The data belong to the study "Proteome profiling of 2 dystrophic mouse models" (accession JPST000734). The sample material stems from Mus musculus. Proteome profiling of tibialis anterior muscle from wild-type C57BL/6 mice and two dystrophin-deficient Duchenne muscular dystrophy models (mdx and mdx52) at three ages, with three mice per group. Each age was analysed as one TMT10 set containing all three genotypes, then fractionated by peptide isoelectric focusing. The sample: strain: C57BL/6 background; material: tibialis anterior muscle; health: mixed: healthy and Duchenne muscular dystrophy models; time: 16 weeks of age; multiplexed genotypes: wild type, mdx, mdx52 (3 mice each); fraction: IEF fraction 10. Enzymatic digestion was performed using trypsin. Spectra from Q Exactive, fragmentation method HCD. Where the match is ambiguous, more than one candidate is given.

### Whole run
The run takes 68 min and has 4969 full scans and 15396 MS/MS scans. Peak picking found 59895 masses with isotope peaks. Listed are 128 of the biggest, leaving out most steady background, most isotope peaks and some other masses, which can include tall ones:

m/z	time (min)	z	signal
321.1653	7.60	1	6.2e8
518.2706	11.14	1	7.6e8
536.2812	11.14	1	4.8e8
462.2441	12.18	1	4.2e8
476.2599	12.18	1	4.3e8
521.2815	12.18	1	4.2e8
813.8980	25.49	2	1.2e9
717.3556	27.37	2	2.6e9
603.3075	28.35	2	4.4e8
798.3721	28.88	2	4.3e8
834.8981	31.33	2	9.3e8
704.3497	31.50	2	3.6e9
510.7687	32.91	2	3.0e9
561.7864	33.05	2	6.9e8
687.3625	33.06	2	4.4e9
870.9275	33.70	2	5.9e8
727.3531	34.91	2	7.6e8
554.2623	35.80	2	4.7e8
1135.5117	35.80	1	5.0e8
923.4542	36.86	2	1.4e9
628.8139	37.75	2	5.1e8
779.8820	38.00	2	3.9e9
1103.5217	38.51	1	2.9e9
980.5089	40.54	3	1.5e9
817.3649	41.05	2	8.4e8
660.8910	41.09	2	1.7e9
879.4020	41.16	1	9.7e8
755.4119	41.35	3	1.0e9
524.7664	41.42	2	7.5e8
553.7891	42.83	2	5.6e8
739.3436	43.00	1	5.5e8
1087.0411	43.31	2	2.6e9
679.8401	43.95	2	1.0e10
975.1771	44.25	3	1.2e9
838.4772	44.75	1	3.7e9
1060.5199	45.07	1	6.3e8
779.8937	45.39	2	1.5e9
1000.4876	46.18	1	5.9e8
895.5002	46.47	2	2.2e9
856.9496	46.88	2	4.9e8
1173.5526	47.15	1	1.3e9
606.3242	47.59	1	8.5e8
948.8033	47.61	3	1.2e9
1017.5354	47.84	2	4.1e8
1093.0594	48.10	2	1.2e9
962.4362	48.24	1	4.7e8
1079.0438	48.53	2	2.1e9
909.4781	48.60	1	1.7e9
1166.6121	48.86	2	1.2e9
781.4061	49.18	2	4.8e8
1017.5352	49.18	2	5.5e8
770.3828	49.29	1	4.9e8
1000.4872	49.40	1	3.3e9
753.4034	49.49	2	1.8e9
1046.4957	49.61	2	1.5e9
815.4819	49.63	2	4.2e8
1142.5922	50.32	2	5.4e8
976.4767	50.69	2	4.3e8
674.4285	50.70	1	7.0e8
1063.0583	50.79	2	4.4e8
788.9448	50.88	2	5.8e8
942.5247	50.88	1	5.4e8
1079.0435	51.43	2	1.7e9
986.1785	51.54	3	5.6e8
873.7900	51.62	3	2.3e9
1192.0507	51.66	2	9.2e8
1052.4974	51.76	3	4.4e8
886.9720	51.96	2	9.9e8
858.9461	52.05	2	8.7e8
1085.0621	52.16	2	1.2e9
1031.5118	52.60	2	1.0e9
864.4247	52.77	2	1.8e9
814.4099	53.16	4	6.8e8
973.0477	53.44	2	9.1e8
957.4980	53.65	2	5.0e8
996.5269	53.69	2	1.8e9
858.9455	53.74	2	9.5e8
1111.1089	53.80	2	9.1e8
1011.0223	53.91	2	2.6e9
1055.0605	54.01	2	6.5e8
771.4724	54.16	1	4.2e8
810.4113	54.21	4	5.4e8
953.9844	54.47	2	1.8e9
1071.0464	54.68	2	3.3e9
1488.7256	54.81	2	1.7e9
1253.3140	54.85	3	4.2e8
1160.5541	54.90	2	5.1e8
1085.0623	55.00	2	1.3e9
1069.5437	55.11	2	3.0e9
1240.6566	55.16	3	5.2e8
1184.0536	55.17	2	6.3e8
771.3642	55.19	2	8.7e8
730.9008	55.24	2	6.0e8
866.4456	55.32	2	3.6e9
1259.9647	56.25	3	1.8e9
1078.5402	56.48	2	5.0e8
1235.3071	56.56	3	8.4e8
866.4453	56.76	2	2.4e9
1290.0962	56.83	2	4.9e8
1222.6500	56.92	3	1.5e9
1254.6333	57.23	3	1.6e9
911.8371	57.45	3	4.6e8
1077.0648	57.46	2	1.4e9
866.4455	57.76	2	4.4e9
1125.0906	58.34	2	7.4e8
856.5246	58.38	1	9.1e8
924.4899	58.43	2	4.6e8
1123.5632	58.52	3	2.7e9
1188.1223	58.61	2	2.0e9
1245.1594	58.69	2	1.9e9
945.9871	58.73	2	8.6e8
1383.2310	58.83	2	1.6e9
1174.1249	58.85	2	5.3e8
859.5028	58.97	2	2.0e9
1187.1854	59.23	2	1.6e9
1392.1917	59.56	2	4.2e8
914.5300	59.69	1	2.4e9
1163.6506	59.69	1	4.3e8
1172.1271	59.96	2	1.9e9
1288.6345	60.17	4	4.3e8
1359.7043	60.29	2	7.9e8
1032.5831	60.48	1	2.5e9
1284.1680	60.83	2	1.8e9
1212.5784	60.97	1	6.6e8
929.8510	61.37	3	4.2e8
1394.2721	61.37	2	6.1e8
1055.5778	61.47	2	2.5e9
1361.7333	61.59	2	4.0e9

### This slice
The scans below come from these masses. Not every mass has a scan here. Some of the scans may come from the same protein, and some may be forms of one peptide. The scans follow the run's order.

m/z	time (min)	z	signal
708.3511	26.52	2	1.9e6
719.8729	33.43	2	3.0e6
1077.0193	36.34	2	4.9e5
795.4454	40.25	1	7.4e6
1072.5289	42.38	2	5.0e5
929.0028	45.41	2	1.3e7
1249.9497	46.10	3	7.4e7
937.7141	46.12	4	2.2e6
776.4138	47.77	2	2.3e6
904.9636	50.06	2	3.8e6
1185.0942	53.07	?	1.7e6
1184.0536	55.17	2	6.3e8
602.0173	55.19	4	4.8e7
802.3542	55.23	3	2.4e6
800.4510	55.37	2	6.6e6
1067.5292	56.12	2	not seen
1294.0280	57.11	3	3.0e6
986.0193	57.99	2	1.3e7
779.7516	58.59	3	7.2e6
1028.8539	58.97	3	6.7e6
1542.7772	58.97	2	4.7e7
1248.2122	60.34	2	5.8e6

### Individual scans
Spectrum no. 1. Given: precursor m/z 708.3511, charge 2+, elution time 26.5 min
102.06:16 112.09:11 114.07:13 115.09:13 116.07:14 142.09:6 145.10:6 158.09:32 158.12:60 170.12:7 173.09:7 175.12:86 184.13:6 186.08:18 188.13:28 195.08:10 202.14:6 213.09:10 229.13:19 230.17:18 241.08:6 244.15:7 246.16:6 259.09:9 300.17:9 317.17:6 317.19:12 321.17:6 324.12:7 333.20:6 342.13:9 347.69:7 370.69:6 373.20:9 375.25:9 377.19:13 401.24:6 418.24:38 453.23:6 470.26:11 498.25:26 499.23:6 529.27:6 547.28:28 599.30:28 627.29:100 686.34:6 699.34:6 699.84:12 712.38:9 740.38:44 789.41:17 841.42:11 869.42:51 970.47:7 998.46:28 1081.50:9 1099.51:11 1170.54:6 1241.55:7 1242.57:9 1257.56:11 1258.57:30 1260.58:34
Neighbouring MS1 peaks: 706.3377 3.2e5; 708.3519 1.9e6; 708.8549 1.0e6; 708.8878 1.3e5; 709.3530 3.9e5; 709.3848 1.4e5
Top hit: (+229.16)-D(-18.01)GNELEETAAR, strong
Protein: Titin (Ttn, A2ASS6)
Peak identities:
102.06	immonium E
112.09	immonium R-NH3
145.10	int TA-CO
158.09	y1-NH3
173.09	int TA
175.12	y1
229.13	y2-NH3
230.17	whole tag
241.08	int EE-H2O
246.16	y2
259.09	int EE
300.17	y3-NH3
317.19	y3
418.24	y4
470.26	a3
498.25	b3
529.27	y5-H2O
547.28	y5
599.30	a4
627.29	b4
699.34	parent-H2O(2+)
699.84	parent-NH3(2+)
712.38	a5
740.38	b5
789.41	y7
841.42	a6
869.42	b6
970.47	a7
998.46	b7
1081.50	b8-H2O
1099.51	b8
1170.54	b9

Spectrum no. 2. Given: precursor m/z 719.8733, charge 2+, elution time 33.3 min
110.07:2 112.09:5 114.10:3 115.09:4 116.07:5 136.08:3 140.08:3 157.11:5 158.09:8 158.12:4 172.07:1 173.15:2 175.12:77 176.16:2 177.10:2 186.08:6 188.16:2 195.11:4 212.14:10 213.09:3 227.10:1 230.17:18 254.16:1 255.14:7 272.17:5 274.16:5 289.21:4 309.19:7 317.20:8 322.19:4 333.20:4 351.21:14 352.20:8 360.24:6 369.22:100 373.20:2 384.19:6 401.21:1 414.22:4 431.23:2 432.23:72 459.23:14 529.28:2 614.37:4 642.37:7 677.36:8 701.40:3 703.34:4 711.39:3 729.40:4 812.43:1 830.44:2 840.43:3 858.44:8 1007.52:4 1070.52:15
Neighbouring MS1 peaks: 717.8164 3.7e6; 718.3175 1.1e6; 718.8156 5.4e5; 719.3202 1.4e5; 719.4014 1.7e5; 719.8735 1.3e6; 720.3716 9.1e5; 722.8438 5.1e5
Top hit: (+229.16)-SDPLSEPDPPR, very strong
Protein: Titin (Ttn, A2ASS6)
Peak identities:
112.09	immonium R-NH3
157.11	y1-H2O
158.09	y1-NH3
175.12	y1
195.11	int PP
213.09	int DP
227.10	int EP
230.17	whole tag
254.16	y2-H2O
255.14	y2-NH3
272.17	y2
289.21	a1
317.20	b1
351.21	y3-H2O
352.20	y3-NH3
369.22	y3
414.22	b2-H2O
432.23	b2
529.28	b3
614.37	a4
642.37	b4
701.40	a5
711.39	b5-H2O
729.40	b5
830.44	a6
840.43	b6-H2O
858.44	b6
1007.52	y9
1070.52	b8

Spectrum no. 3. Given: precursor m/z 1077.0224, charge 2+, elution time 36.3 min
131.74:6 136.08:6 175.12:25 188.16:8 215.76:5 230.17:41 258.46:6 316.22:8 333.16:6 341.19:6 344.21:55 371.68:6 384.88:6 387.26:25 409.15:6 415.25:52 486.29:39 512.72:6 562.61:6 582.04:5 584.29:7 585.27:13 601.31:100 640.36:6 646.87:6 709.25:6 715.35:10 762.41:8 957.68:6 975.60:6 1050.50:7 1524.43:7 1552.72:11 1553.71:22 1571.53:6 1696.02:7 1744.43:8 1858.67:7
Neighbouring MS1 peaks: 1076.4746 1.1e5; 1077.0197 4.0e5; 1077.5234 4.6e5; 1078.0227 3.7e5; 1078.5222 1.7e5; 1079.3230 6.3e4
Top hit: (+229.16)-NAADNFSEPSESSGAITAR, strong
Protein: Titin (Ttn, A2ASS6)
Peak identities:
175.12	y1
230.17	whole tag
316.22	a1
344.21	b1
387.26	a2
415.25	b2
486.29	b3
584.29	b4-NH3
601.31	b4
715.35	b5
762.41	y8
1552.72	y15

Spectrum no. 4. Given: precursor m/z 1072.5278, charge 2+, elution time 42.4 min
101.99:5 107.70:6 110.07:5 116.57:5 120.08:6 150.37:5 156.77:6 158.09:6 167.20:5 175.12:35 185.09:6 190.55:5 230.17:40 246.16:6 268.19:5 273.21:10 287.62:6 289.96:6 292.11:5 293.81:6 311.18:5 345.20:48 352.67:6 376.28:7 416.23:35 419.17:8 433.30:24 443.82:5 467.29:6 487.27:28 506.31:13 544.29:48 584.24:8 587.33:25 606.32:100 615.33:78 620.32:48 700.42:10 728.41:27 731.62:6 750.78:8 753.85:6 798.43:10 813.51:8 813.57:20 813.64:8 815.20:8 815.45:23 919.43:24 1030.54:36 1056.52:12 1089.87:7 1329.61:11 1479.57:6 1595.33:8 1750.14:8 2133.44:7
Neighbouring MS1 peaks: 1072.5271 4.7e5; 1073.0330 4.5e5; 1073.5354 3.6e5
Top hit: (+229.16)-N(+0.98)AAGAISPPSEPSDAITC(+57.02)R, very strong
Protein: Titin (Ttn, A2ASS6)
Peak identities:
158.09	y1-NH3
175.12	y1
185.09	int SP
230.17	whole tag
345.20	b1
416.23	b2
419.17	y3-NH3
487.27	b3
544.29	b4
587.33	a5
615.33	b5
620.32	y5
700.42	a6
728.41	b6
815.45	b7
919.43	y8
1329.61	y12

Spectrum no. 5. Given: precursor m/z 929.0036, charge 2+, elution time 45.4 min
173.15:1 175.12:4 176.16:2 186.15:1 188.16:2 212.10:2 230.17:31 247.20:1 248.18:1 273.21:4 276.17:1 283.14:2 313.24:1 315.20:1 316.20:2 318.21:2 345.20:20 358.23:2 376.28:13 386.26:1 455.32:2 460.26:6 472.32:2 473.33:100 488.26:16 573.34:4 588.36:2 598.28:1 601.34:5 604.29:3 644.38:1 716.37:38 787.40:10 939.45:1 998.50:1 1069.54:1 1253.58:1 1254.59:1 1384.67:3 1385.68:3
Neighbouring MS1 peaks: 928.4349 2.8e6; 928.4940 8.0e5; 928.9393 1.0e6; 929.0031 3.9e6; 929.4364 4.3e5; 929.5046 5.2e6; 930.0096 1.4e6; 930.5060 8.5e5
Top hit: (+229.16)-DE(+14.02)IDAPNASLDPK(+229.16), strong
Protein: Titin (Ttn, A2ASS6)
Peak identities:
212.10	int PN
230.17	whole tag
283.14	int APN
345.20	b1
376.28	y1
455.32	y2-H2O
460.26	a2
473.33	y2
488.26	b2
573.34	a3
588.36	y3
598.28	int PNASLD
601.34	b3
716.37	b4
787.40	b5
998.50	b7
1069.54	b8
1384.67	b11
1385.68	b11 iso1

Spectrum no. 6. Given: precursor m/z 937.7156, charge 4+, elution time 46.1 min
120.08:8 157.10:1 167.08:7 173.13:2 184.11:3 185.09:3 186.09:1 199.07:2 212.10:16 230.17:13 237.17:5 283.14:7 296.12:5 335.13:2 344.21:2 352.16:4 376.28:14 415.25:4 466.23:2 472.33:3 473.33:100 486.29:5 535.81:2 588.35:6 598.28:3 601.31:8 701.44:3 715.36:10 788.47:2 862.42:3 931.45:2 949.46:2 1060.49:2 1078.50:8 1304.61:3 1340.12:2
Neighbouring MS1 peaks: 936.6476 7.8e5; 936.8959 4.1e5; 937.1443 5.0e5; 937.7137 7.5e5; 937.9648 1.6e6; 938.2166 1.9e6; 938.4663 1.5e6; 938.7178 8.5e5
Compared with scan 3, this peptide measures about 1594.80 Da heavier. Recurring here: scan 3's b1, b2, b3, b4 and b5.
Top hit: (+229.16)-NAADNFSEPSESSGAITARDEIDAPNASLDPK(+229.16), strong
Protein: Titin (Ttn, A2ASS6)
Peak identities:
120.08	immonium F
157.10	int PS-CO
167.08	int PS-H2O
184.11	int PN-CO
185.09	int PS
186.09	int NA
212.10	int PN
230.17	whole tag
237.17	y2(2+)
283.14	int APN
344.21	b1
376.28	y1
415.25	b2
473.33	y2
486.29	b3
535.81	y8(2+)
588.35	y3
598.28	int PNASLD
601.31	b4
701.44	y4
715.36	b5
788.47	y5
862.42	b6
931.45	b7-H2O
949.46	b7
1060.49	b8-H2O
1078.50	b8

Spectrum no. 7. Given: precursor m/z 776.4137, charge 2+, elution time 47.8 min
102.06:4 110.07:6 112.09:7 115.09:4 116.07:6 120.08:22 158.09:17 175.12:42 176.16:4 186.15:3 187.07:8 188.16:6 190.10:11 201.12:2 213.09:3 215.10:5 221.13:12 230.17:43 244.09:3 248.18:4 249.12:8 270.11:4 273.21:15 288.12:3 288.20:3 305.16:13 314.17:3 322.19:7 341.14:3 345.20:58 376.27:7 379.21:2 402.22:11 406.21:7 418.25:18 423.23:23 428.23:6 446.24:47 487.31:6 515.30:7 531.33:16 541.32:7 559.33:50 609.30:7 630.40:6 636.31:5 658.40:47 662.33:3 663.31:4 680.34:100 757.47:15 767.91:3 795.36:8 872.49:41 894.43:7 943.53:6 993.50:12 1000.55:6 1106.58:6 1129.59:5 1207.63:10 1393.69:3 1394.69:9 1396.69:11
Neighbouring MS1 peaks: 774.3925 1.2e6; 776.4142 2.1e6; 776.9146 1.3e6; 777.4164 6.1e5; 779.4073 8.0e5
Top hit: (+229.16)-DTIVVN(+0.98)AGETFR, very strong
Protein: Titin (Ttn, A2ASS6)
Peak identities:
102.06	immonium E
112.09	immonium R-NH3
120.08	immonium F
158.09	y1-NH3
175.12	y1
187.07	int N(+0.98)A
215.10	int VN(+0.98)
221.13	int TF-CO
230.17	whole tag
244.09	int N(+0.98)AG
249.12	int TF
270.11	int GET-H2O
288.12	int GET
305.16	y2-NH3
314.17	int VVN(+0.98)
322.19	y2
345.20	b1
406.21	y3-NH3
418.25	a2
423.23	y3
428.23	b2-H2O
446.24	b2
531.33	a3
541.32	b3-H2O
559.33	b3
609.30	y5
630.40	a4
658.40	b4
662.33	y6-H2O
663.31	y6-NH3
680.34	y6
757.47	b5
795.36	y7
872.49	b6
894.43	y8
943.53	b7
993.50	y9
1000.55	b8
1106.58	y10
1129.59	b9
1207.63	y11

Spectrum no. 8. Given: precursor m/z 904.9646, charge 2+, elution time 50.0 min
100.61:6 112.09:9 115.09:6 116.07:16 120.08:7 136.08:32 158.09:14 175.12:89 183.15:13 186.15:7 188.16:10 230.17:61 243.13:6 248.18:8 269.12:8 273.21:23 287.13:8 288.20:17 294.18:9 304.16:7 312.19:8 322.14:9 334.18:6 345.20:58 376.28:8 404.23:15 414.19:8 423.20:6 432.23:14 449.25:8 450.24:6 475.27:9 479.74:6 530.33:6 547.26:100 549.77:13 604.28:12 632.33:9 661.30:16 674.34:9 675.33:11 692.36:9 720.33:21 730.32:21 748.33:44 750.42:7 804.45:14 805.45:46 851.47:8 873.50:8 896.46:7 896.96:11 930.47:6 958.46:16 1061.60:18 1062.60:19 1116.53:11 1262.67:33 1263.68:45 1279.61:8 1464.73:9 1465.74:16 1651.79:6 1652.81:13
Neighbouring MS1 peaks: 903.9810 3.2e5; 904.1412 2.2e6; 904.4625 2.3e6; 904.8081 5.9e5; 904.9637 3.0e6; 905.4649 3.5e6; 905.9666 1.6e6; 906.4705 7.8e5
Top hit: (+229.16)-DSDGGSPITGYLIER, very strong
Protein: Titin (Ttn, A2ASS6)
Peak identities:
112.09	immonium R-NH3
136.08	immonium Y
158.09	y1-NH3
175.12	y1
230.17	whole tag
243.13	int IE
287.13	y2-NH3
294.18	int PIT-H2O
304.16	y2
312.19	int PIT
322.14	int TGY
334.18	int GYL
345.20	b1
404.23	a2
432.23	b2
530.33	y4
547.26	b3
604.28	b4
661.30	b5
720.33	a6
730.32	b6-H2O
748.33	b6
750.42	y6
851.47	y7
896.46	parent-NH3(2+)
896.96	parent-NH3(2+) iso1
930.47	a8
958.46	b8
1061.60	y9
1062.60	y9 iso1
1116.53	b10
1262.67	y12
1263.68	y12 iso1
1279.61	b11
1464.73	y14

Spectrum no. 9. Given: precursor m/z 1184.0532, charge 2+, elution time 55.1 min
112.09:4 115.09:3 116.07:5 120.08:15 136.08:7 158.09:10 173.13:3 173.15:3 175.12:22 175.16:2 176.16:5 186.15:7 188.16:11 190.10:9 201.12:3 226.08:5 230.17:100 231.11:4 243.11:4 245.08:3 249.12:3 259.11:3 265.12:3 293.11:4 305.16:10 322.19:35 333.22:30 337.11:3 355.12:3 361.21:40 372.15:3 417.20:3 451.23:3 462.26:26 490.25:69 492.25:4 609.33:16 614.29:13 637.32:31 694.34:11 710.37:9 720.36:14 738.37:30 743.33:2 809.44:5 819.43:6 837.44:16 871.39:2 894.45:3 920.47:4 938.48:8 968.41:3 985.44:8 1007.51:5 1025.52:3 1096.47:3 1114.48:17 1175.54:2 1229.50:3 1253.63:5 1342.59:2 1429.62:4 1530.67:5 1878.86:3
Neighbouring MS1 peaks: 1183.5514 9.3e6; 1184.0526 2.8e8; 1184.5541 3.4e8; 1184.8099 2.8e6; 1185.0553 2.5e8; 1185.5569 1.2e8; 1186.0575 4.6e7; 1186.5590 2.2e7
Top hit: (+229.16)-MEFTVTSLDENQEYEFR, very strong
Protein: Titin (Ttn, A2ASS6)
Peak identities:
112.09	immonium R-NH3
120.08	immonium F
136.08	immonium Y
158.09	y1-NH3
173.13	int TV-CO
175.12	y1
201.12	int TV
230.17	whole tag
231.11	int FT-H2O
243.11	int NQ
245.08	int DE
249.12	int FT
265.12	int EY-CO
293.11	int EY
305.16	y2-NH3
322.19	y2
333.22	a1
361.21	b1
372.15	int ENQ
417.20	int TSLD
451.23	y3
462.26	a2
490.25	b2
609.33	a3
614.29	y4
637.32	b3
710.37	a4
720.36	b4-H2O
738.37	b4
743.33	y5
809.44	a5
819.43	b5-H2O
837.44	b5
871.39	y6
920.47	b6-H2O
938.48	b6
968.41	y7-NH3
985.44	y7
1007.51	b7-H2O
1025.52	b7
1096.47	y8-H2O
1114.48	y8
1175.54	parent-NH3(2+)
1229.50	y9
1253.63	b9
1342.59	y10
1429.62	y11
1530.67	y12

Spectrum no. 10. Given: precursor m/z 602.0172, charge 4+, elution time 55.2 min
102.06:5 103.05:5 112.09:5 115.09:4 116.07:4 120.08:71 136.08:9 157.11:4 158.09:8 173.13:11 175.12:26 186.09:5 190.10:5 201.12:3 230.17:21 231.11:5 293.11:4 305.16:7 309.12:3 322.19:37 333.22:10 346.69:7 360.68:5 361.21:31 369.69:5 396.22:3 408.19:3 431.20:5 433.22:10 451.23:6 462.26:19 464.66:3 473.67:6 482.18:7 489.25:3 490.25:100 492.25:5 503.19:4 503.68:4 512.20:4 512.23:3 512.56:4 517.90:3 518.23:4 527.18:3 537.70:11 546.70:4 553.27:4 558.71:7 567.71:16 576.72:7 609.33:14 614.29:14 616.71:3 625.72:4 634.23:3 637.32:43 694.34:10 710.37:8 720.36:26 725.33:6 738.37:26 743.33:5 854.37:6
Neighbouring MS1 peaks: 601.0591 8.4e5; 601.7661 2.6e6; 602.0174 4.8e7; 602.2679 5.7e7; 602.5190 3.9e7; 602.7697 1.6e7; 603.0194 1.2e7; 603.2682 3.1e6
Compared with scan 9, the neutral mass is about 37.95 Da heavier. Recurring here: that scan's b2, b3, b4, y1, y2, y3, y4 and y5.
Top hit: (+229.16)-MEFTVTSLDENQEYEFR + a calcium ion in place of two protons (+37.947 Da) (site open), strong
Protein: Titin (Ttn, A2ASS6)
Peak identities:
102.06	immonium E
112.09	immonium R-NH3
120.08	immonium F
136.08	immonium Y
157.11	y1-H2O
158.09	y1-NH3
173.13	int TV-CO
175.12	y1
201.12	int TV
230.17	whole tag
293.11	int EY
305.16	y2-NH3
322.19	y2
333.22	a1
361.21	b1
433.22	y3-H2O
451.23	y3
462.26	a2
490.25	b2
567.71	y8-H2O(2+)
576.72	y8(2+)
609.33	a3
614.29	y4
625.72	y9-NH3(2+)
634.23	y9(2+)
637.32	b3
710.37	a4
720.36	b4-H2O
725.33	y5-H2O
738.37	b4
743.33	y5
854.37	y6-NH3

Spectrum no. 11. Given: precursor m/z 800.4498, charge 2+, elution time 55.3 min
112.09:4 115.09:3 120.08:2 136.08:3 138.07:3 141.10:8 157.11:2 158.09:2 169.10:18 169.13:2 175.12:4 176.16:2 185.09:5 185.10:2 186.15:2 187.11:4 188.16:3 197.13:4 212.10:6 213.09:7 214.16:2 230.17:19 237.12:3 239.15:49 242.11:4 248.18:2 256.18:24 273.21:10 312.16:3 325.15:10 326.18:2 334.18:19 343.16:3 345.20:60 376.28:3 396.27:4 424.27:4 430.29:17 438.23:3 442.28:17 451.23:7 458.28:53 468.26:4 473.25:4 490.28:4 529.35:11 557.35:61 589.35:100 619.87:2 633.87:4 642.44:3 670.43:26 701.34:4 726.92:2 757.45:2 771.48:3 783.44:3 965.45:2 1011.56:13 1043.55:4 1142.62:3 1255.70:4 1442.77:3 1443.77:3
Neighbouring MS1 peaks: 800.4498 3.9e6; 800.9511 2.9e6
Top hit: (+229.16)-DLVIEPDVRPAF, very strong
Protein: Titin (Ttn, A2ASS6)
Peak identities:
112.09	immonium R-NH3
120.08	immonium F
141.10	int PA-CO
169.10	int PA
185.09	int PD-CO
213.09	int PD
230.17	whole tag
237.12	y2
256.18	int VR
312.16	int PDV
334.18	y3
345.20	b1
424.27	int VRPA
430.29	a2
458.28	b2
468.26	int PDVR
473.25	y4-NH3
490.28	y4
529.35	a3
557.35	b3
589.35	y5
633.87	b9(2+)
642.44	a4
670.43	b4
1011.56	b7
1043.55	y9
1142.62	y10
1255.70	y11

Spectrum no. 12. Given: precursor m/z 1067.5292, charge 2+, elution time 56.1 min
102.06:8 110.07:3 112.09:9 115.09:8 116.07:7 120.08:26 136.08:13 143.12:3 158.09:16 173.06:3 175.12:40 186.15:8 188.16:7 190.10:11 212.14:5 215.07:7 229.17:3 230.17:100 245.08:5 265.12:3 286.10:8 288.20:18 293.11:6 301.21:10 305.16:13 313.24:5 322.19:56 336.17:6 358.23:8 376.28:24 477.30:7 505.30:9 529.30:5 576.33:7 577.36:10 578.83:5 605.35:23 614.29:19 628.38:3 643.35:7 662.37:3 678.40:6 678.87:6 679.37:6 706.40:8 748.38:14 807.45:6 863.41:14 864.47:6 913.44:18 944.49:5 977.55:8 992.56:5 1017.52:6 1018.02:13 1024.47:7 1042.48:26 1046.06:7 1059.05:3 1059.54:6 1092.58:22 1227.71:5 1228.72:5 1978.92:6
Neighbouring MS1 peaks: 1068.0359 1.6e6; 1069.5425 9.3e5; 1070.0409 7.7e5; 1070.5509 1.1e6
Top hit: (+229.16)-FK(+100.02)TTGLDEGLEYEFR, strong
Protein: Titin (Ttn, A2ASS6)
Peak identities:
102.06	immonium E
112.09	immonium R-NH3
120.08	immonium F
136.08	immonium Y
158.09	y1-NH3
175.12	y1
230.17	whole tag
245.08	int DE
265.12	int EY-CO
293.11	int EY
305.16	y2-NH3
322.19	y2
577.36	a2
605.35	b2
614.29	y4
678.40	a3
706.40	b3
807.45	b4
864.47	b5
913.44	y7
977.55	b6
1024.47	y8-H2O
1042.48	y8
1092.58	b7

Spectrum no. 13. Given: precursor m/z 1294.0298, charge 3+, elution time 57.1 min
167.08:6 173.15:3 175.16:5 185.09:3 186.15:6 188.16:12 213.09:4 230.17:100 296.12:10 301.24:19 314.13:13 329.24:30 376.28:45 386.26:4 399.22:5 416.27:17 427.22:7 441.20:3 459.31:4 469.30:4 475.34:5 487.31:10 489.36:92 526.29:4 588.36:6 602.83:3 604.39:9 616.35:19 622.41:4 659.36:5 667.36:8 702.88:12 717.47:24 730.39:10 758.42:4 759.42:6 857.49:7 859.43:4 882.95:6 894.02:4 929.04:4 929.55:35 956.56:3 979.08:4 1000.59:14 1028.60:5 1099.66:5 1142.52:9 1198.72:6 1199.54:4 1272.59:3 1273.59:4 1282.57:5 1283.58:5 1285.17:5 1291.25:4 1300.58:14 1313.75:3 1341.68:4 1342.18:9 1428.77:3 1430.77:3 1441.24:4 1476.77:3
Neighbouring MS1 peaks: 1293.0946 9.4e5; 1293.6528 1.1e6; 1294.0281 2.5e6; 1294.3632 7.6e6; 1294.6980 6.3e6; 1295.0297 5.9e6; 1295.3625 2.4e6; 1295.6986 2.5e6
Top hit: (+229.16)-VSAENEN(-17.03)GEGTPSEIVVVAK(+229.16)DDVVAPDLDLK(+229.16), moderate
Protein: Titin (Ttn, A2ASS6), if the peptide is right
Peak identities:
167.08	int PS-H2O
185.09	int PS
213.09	int PD
230.17	whole tag
296.12	int PSE-H2O
301.24	a1
314.13	int PSE
329.24	b1
376.28	y1
416.27	b2
427.22	int PSEI
441.20	int PDLD
459.31	a3
469.30	b3-H2O
487.31	b3
489.36	y2
526.29	int PSEIV
588.36	a4
604.39	y3
616.35	b4
659.36	int AK(+229.16)DD
717.47	y4
730.39	b5
859.43	b6
929.04	y13(2+)
929.55	y6
1000.59	y7
1099.66	y8
1142.52	b9
1198.72	y9
1199.54	b10
1272.59	a11
1273.59	a11 iso1
1282.57	b11-H2O
1283.58	b11-H2O iso1
1300.58	b11
1313.75	y10
1341.68	b22(2+)
1342.18	b22(2+) iso1
1428.77	y11

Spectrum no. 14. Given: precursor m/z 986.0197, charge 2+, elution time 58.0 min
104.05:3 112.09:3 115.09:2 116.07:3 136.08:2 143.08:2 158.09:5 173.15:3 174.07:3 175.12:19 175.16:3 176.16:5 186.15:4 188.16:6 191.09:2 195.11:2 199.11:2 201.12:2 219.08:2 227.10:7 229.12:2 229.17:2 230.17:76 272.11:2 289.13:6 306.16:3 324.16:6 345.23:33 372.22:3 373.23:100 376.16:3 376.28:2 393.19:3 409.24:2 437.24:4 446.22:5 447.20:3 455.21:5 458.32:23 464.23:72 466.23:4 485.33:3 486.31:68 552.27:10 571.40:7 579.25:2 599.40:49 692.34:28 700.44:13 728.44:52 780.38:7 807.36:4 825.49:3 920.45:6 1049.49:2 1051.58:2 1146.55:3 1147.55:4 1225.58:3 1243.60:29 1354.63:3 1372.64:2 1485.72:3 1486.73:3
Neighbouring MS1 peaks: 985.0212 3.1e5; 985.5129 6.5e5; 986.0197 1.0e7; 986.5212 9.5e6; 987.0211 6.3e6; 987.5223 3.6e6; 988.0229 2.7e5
Top hit: (+229.16)-E(+14.02)ILEPPEIDLDASMR, strong
Protein: Titin (Ttn, A2ASS6)
Peak identities:
104.05	immonium M
112.09	immonium R-NH3
158.09	y1-NH3
175.12	y1
191.09	int SM-CO
195.11	int PP
199.11	int EP-CO
201.12	int ID-CO
219.08	int SM
227.10	int EP
229.12	int ID
230.17	whole tag
289.13	y2-NH3
306.16	y2
324.16	int EPP
345.23	a1
373.23	b1
376.16	y3-NH3
393.19	y3
437.24	int LEPP
446.22	y4-H2O
447.20	y4-NH3
455.21	int PEID
458.32	a2
464.23	y4
486.31	b2
552.27	int PPEID
571.40	a3
579.25	y5
599.40	b3
692.34	y6
700.44	a4
728.44	b4
807.36	y7
825.49	b5
920.45	y8
1049.49	y9
1051.58	b7
1146.55	y10
1147.55	y10 iso1
1225.58	y11-H2O
1243.60	y11
1354.63	y12-H2O
1372.64	y12
1485.72	y13
1486.73	y13 iso1

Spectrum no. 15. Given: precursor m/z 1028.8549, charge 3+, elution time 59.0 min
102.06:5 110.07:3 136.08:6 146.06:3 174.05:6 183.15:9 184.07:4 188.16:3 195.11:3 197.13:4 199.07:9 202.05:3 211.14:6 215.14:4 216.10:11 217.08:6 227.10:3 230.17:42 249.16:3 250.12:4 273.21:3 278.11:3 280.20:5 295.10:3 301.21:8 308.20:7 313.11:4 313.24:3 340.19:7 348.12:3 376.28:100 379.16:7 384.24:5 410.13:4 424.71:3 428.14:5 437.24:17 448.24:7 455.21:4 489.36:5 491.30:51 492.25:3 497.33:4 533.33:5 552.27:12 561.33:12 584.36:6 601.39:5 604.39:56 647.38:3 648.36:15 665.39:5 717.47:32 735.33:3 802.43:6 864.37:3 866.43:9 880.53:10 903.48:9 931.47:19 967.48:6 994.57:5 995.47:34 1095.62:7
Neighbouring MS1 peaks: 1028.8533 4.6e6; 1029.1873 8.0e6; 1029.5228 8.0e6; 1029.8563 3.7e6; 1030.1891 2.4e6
Top hit: (+229.16)-AM(+15.99)LSW(+31.99)EPPLEDGGSEITNYIIDK(+229.16), strong
Protein: Titin (Ttn, A2ASS6)
Peak identities:
102.06	immonium E
136.08	immonium Y
183.15	int PL-CO
195.11	int PP
197.13	int IT-H2O
199.07	int SE-H2O
211.14	int PL
215.14	int IT
216.10	int TN
217.08	int SE
227.10	int EP
230.17	whole tag
250.12	int NY-CO
273.21	a1
278.11	int NY
301.21	b1
308.20	int PPL
340.19	int PLE
348.12	int W(+31.99)E
376.28	y1
379.16	int TNY
384.24	b2-CH4SO
437.24	int EPPL
448.24	b2
455.21	int PLED
491.30	y2
492.25	int ITNY
497.33	b3-CH4SO
533.33	a3
552.27	int PPLED
561.33	b3
584.36	b4-CH4SO
604.39	y3
648.36	b4
717.47	y4
802.43	b5-CH4SO
866.43	b5
880.53	y5
931.47	b6-CH4SO
967.48	a6
994.57	y6
995.47	b6
1095.62	y7

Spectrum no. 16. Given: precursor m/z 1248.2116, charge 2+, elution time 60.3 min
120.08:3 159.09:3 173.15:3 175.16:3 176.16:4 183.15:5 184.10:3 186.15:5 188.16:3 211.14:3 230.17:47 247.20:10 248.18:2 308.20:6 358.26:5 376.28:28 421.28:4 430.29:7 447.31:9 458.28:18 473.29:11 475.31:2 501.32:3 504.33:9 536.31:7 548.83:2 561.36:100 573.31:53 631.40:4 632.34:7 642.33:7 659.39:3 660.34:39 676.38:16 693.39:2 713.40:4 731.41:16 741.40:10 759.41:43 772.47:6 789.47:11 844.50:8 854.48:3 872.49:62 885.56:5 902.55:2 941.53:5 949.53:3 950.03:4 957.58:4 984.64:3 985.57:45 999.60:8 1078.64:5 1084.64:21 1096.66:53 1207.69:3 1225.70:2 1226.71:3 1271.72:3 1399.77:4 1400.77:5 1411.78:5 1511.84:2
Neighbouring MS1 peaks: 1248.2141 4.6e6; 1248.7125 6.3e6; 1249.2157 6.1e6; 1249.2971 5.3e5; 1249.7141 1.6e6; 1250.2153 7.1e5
Top hit: (+229.16)-K(+100.02)DSVLLVWEPPIIDGGAK(+229.16), strong
Protein: Titin (Ttn, A2ASS6)
Peak identities:
159.09	immonium W
183.15	int PI-CO
211.14	int PI
230.17	whole tag
308.20	int PPI
358.26	y1-H2O
376.28	y1
421.28	int PPII
430.29	a1
447.31	y2
458.28	b1
504.33	y3
536.31	int PPIID
548.83	y9(2+)
561.36	y4
573.31	b2
632.34	a3
642.33	b3-H2O
660.34	b3
676.38	y5
731.41	a4
741.40	b4-H2O
759.41	b4
789.47	y6
844.50	a5
854.48	b5-H2O
872.49	b5
902.55	y7
957.58	a6
985.57	b6
999.60	y8
1078.64	y9-H2O
1084.64	b7
1096.66	y9
1207.69	y10-H2O
1225.70	y10
1399.77	b9
1400.77	b9 iso1
1411.78	y11

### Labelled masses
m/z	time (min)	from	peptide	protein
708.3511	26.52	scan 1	(+229.16)-D(-18.01)GNELEETAAR	Ttn
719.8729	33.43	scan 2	(+229.16)-SDPLSEPDPPR	Ttn
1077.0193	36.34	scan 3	(+229.16)-NAADNFSEPSESSGAITAR	Ttn
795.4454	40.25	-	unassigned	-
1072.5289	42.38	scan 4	(+229.16)-N(+0.98)AAGAISPPSEPSDAITC(+57.02)R	Ttn
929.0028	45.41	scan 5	(+229.16)-DE(+14.02)IDAPNASLDPK(+229.16)	Ttn
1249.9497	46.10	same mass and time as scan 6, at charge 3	(+229.16)-NAADNFSEPSESSGAITARDEIDAPNASLDPK(+229.16)	Ttn
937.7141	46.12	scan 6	(+229.16)-NAADNFSEPSESSGAITARDEIDAPNASLDPK(+229.16)	Ttn
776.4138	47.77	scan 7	(+229.16)-DTIVVN(+0.98)AGETFR	Ttn
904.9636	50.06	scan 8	(+229.16)-DSDGGSPITGYLIER	Ttn
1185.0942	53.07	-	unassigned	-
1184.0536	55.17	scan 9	(+229.16)-MEFTVTSLDENQEYEFR	Ttn
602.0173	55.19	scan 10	(+229.16)-MEFTVTSLDENQEYEFR with a calcium ion in place of two protons (+37.947 Da) (unlocalised)	Ttn
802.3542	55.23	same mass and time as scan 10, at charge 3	(+229.16)-MEFTVTSLDENQEYEFR + a calcium ion in place of two protons (+37.947 Da) (site open)	Ttn
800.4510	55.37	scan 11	(+229.16)-DLVIEPDVRPAF	Ttn
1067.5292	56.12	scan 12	(+229.16)-FK(+100.02)TTGLDEGLEYEFR	Ttn
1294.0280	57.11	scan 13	(+229.16)-VSAENEN(-17.03)GEGTPSEIVVVAK(+229.16)DDVVAPDLDLK(+229.16) (uncertain)	Ttn, if the peptide is right
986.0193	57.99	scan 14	(+229.16)-E(+14.02)ILEPPEIDLDASMR	Ttn
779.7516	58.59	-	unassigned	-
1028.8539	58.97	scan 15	(+229.16)-AM(+15.99)LSW(+31.99)EPPLEDGGSEITNYIIDK(+229.16)	Ttn
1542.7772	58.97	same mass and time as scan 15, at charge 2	(+229.16)-AM(+15.99)LSW(+31.99)EPPLEDGGSEITNYIIDK(+229.16)	Ttn
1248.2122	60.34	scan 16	(+229.16)-K(+100.02)DSVLLVWEPPIIDGGAK(+229.16)	Ttn

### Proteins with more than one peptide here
- Scans 1, 2, 3, 4, 5, 6, 7, 8, 9, 10, 11, 12, 14, 15 and 16: 14 peptides of Titin (Ttn, A2ASS6). These scans cover residues 20349-20365, 20388-20402, 20582-20592, 20905-20919, 21194-21216, 23224-23242, 25014-25025, 25422-25433, 25918-25935, 26353-26367, 26470-26501 and 26533-26543 of its 35213 residues. Scan 13 may belong here too.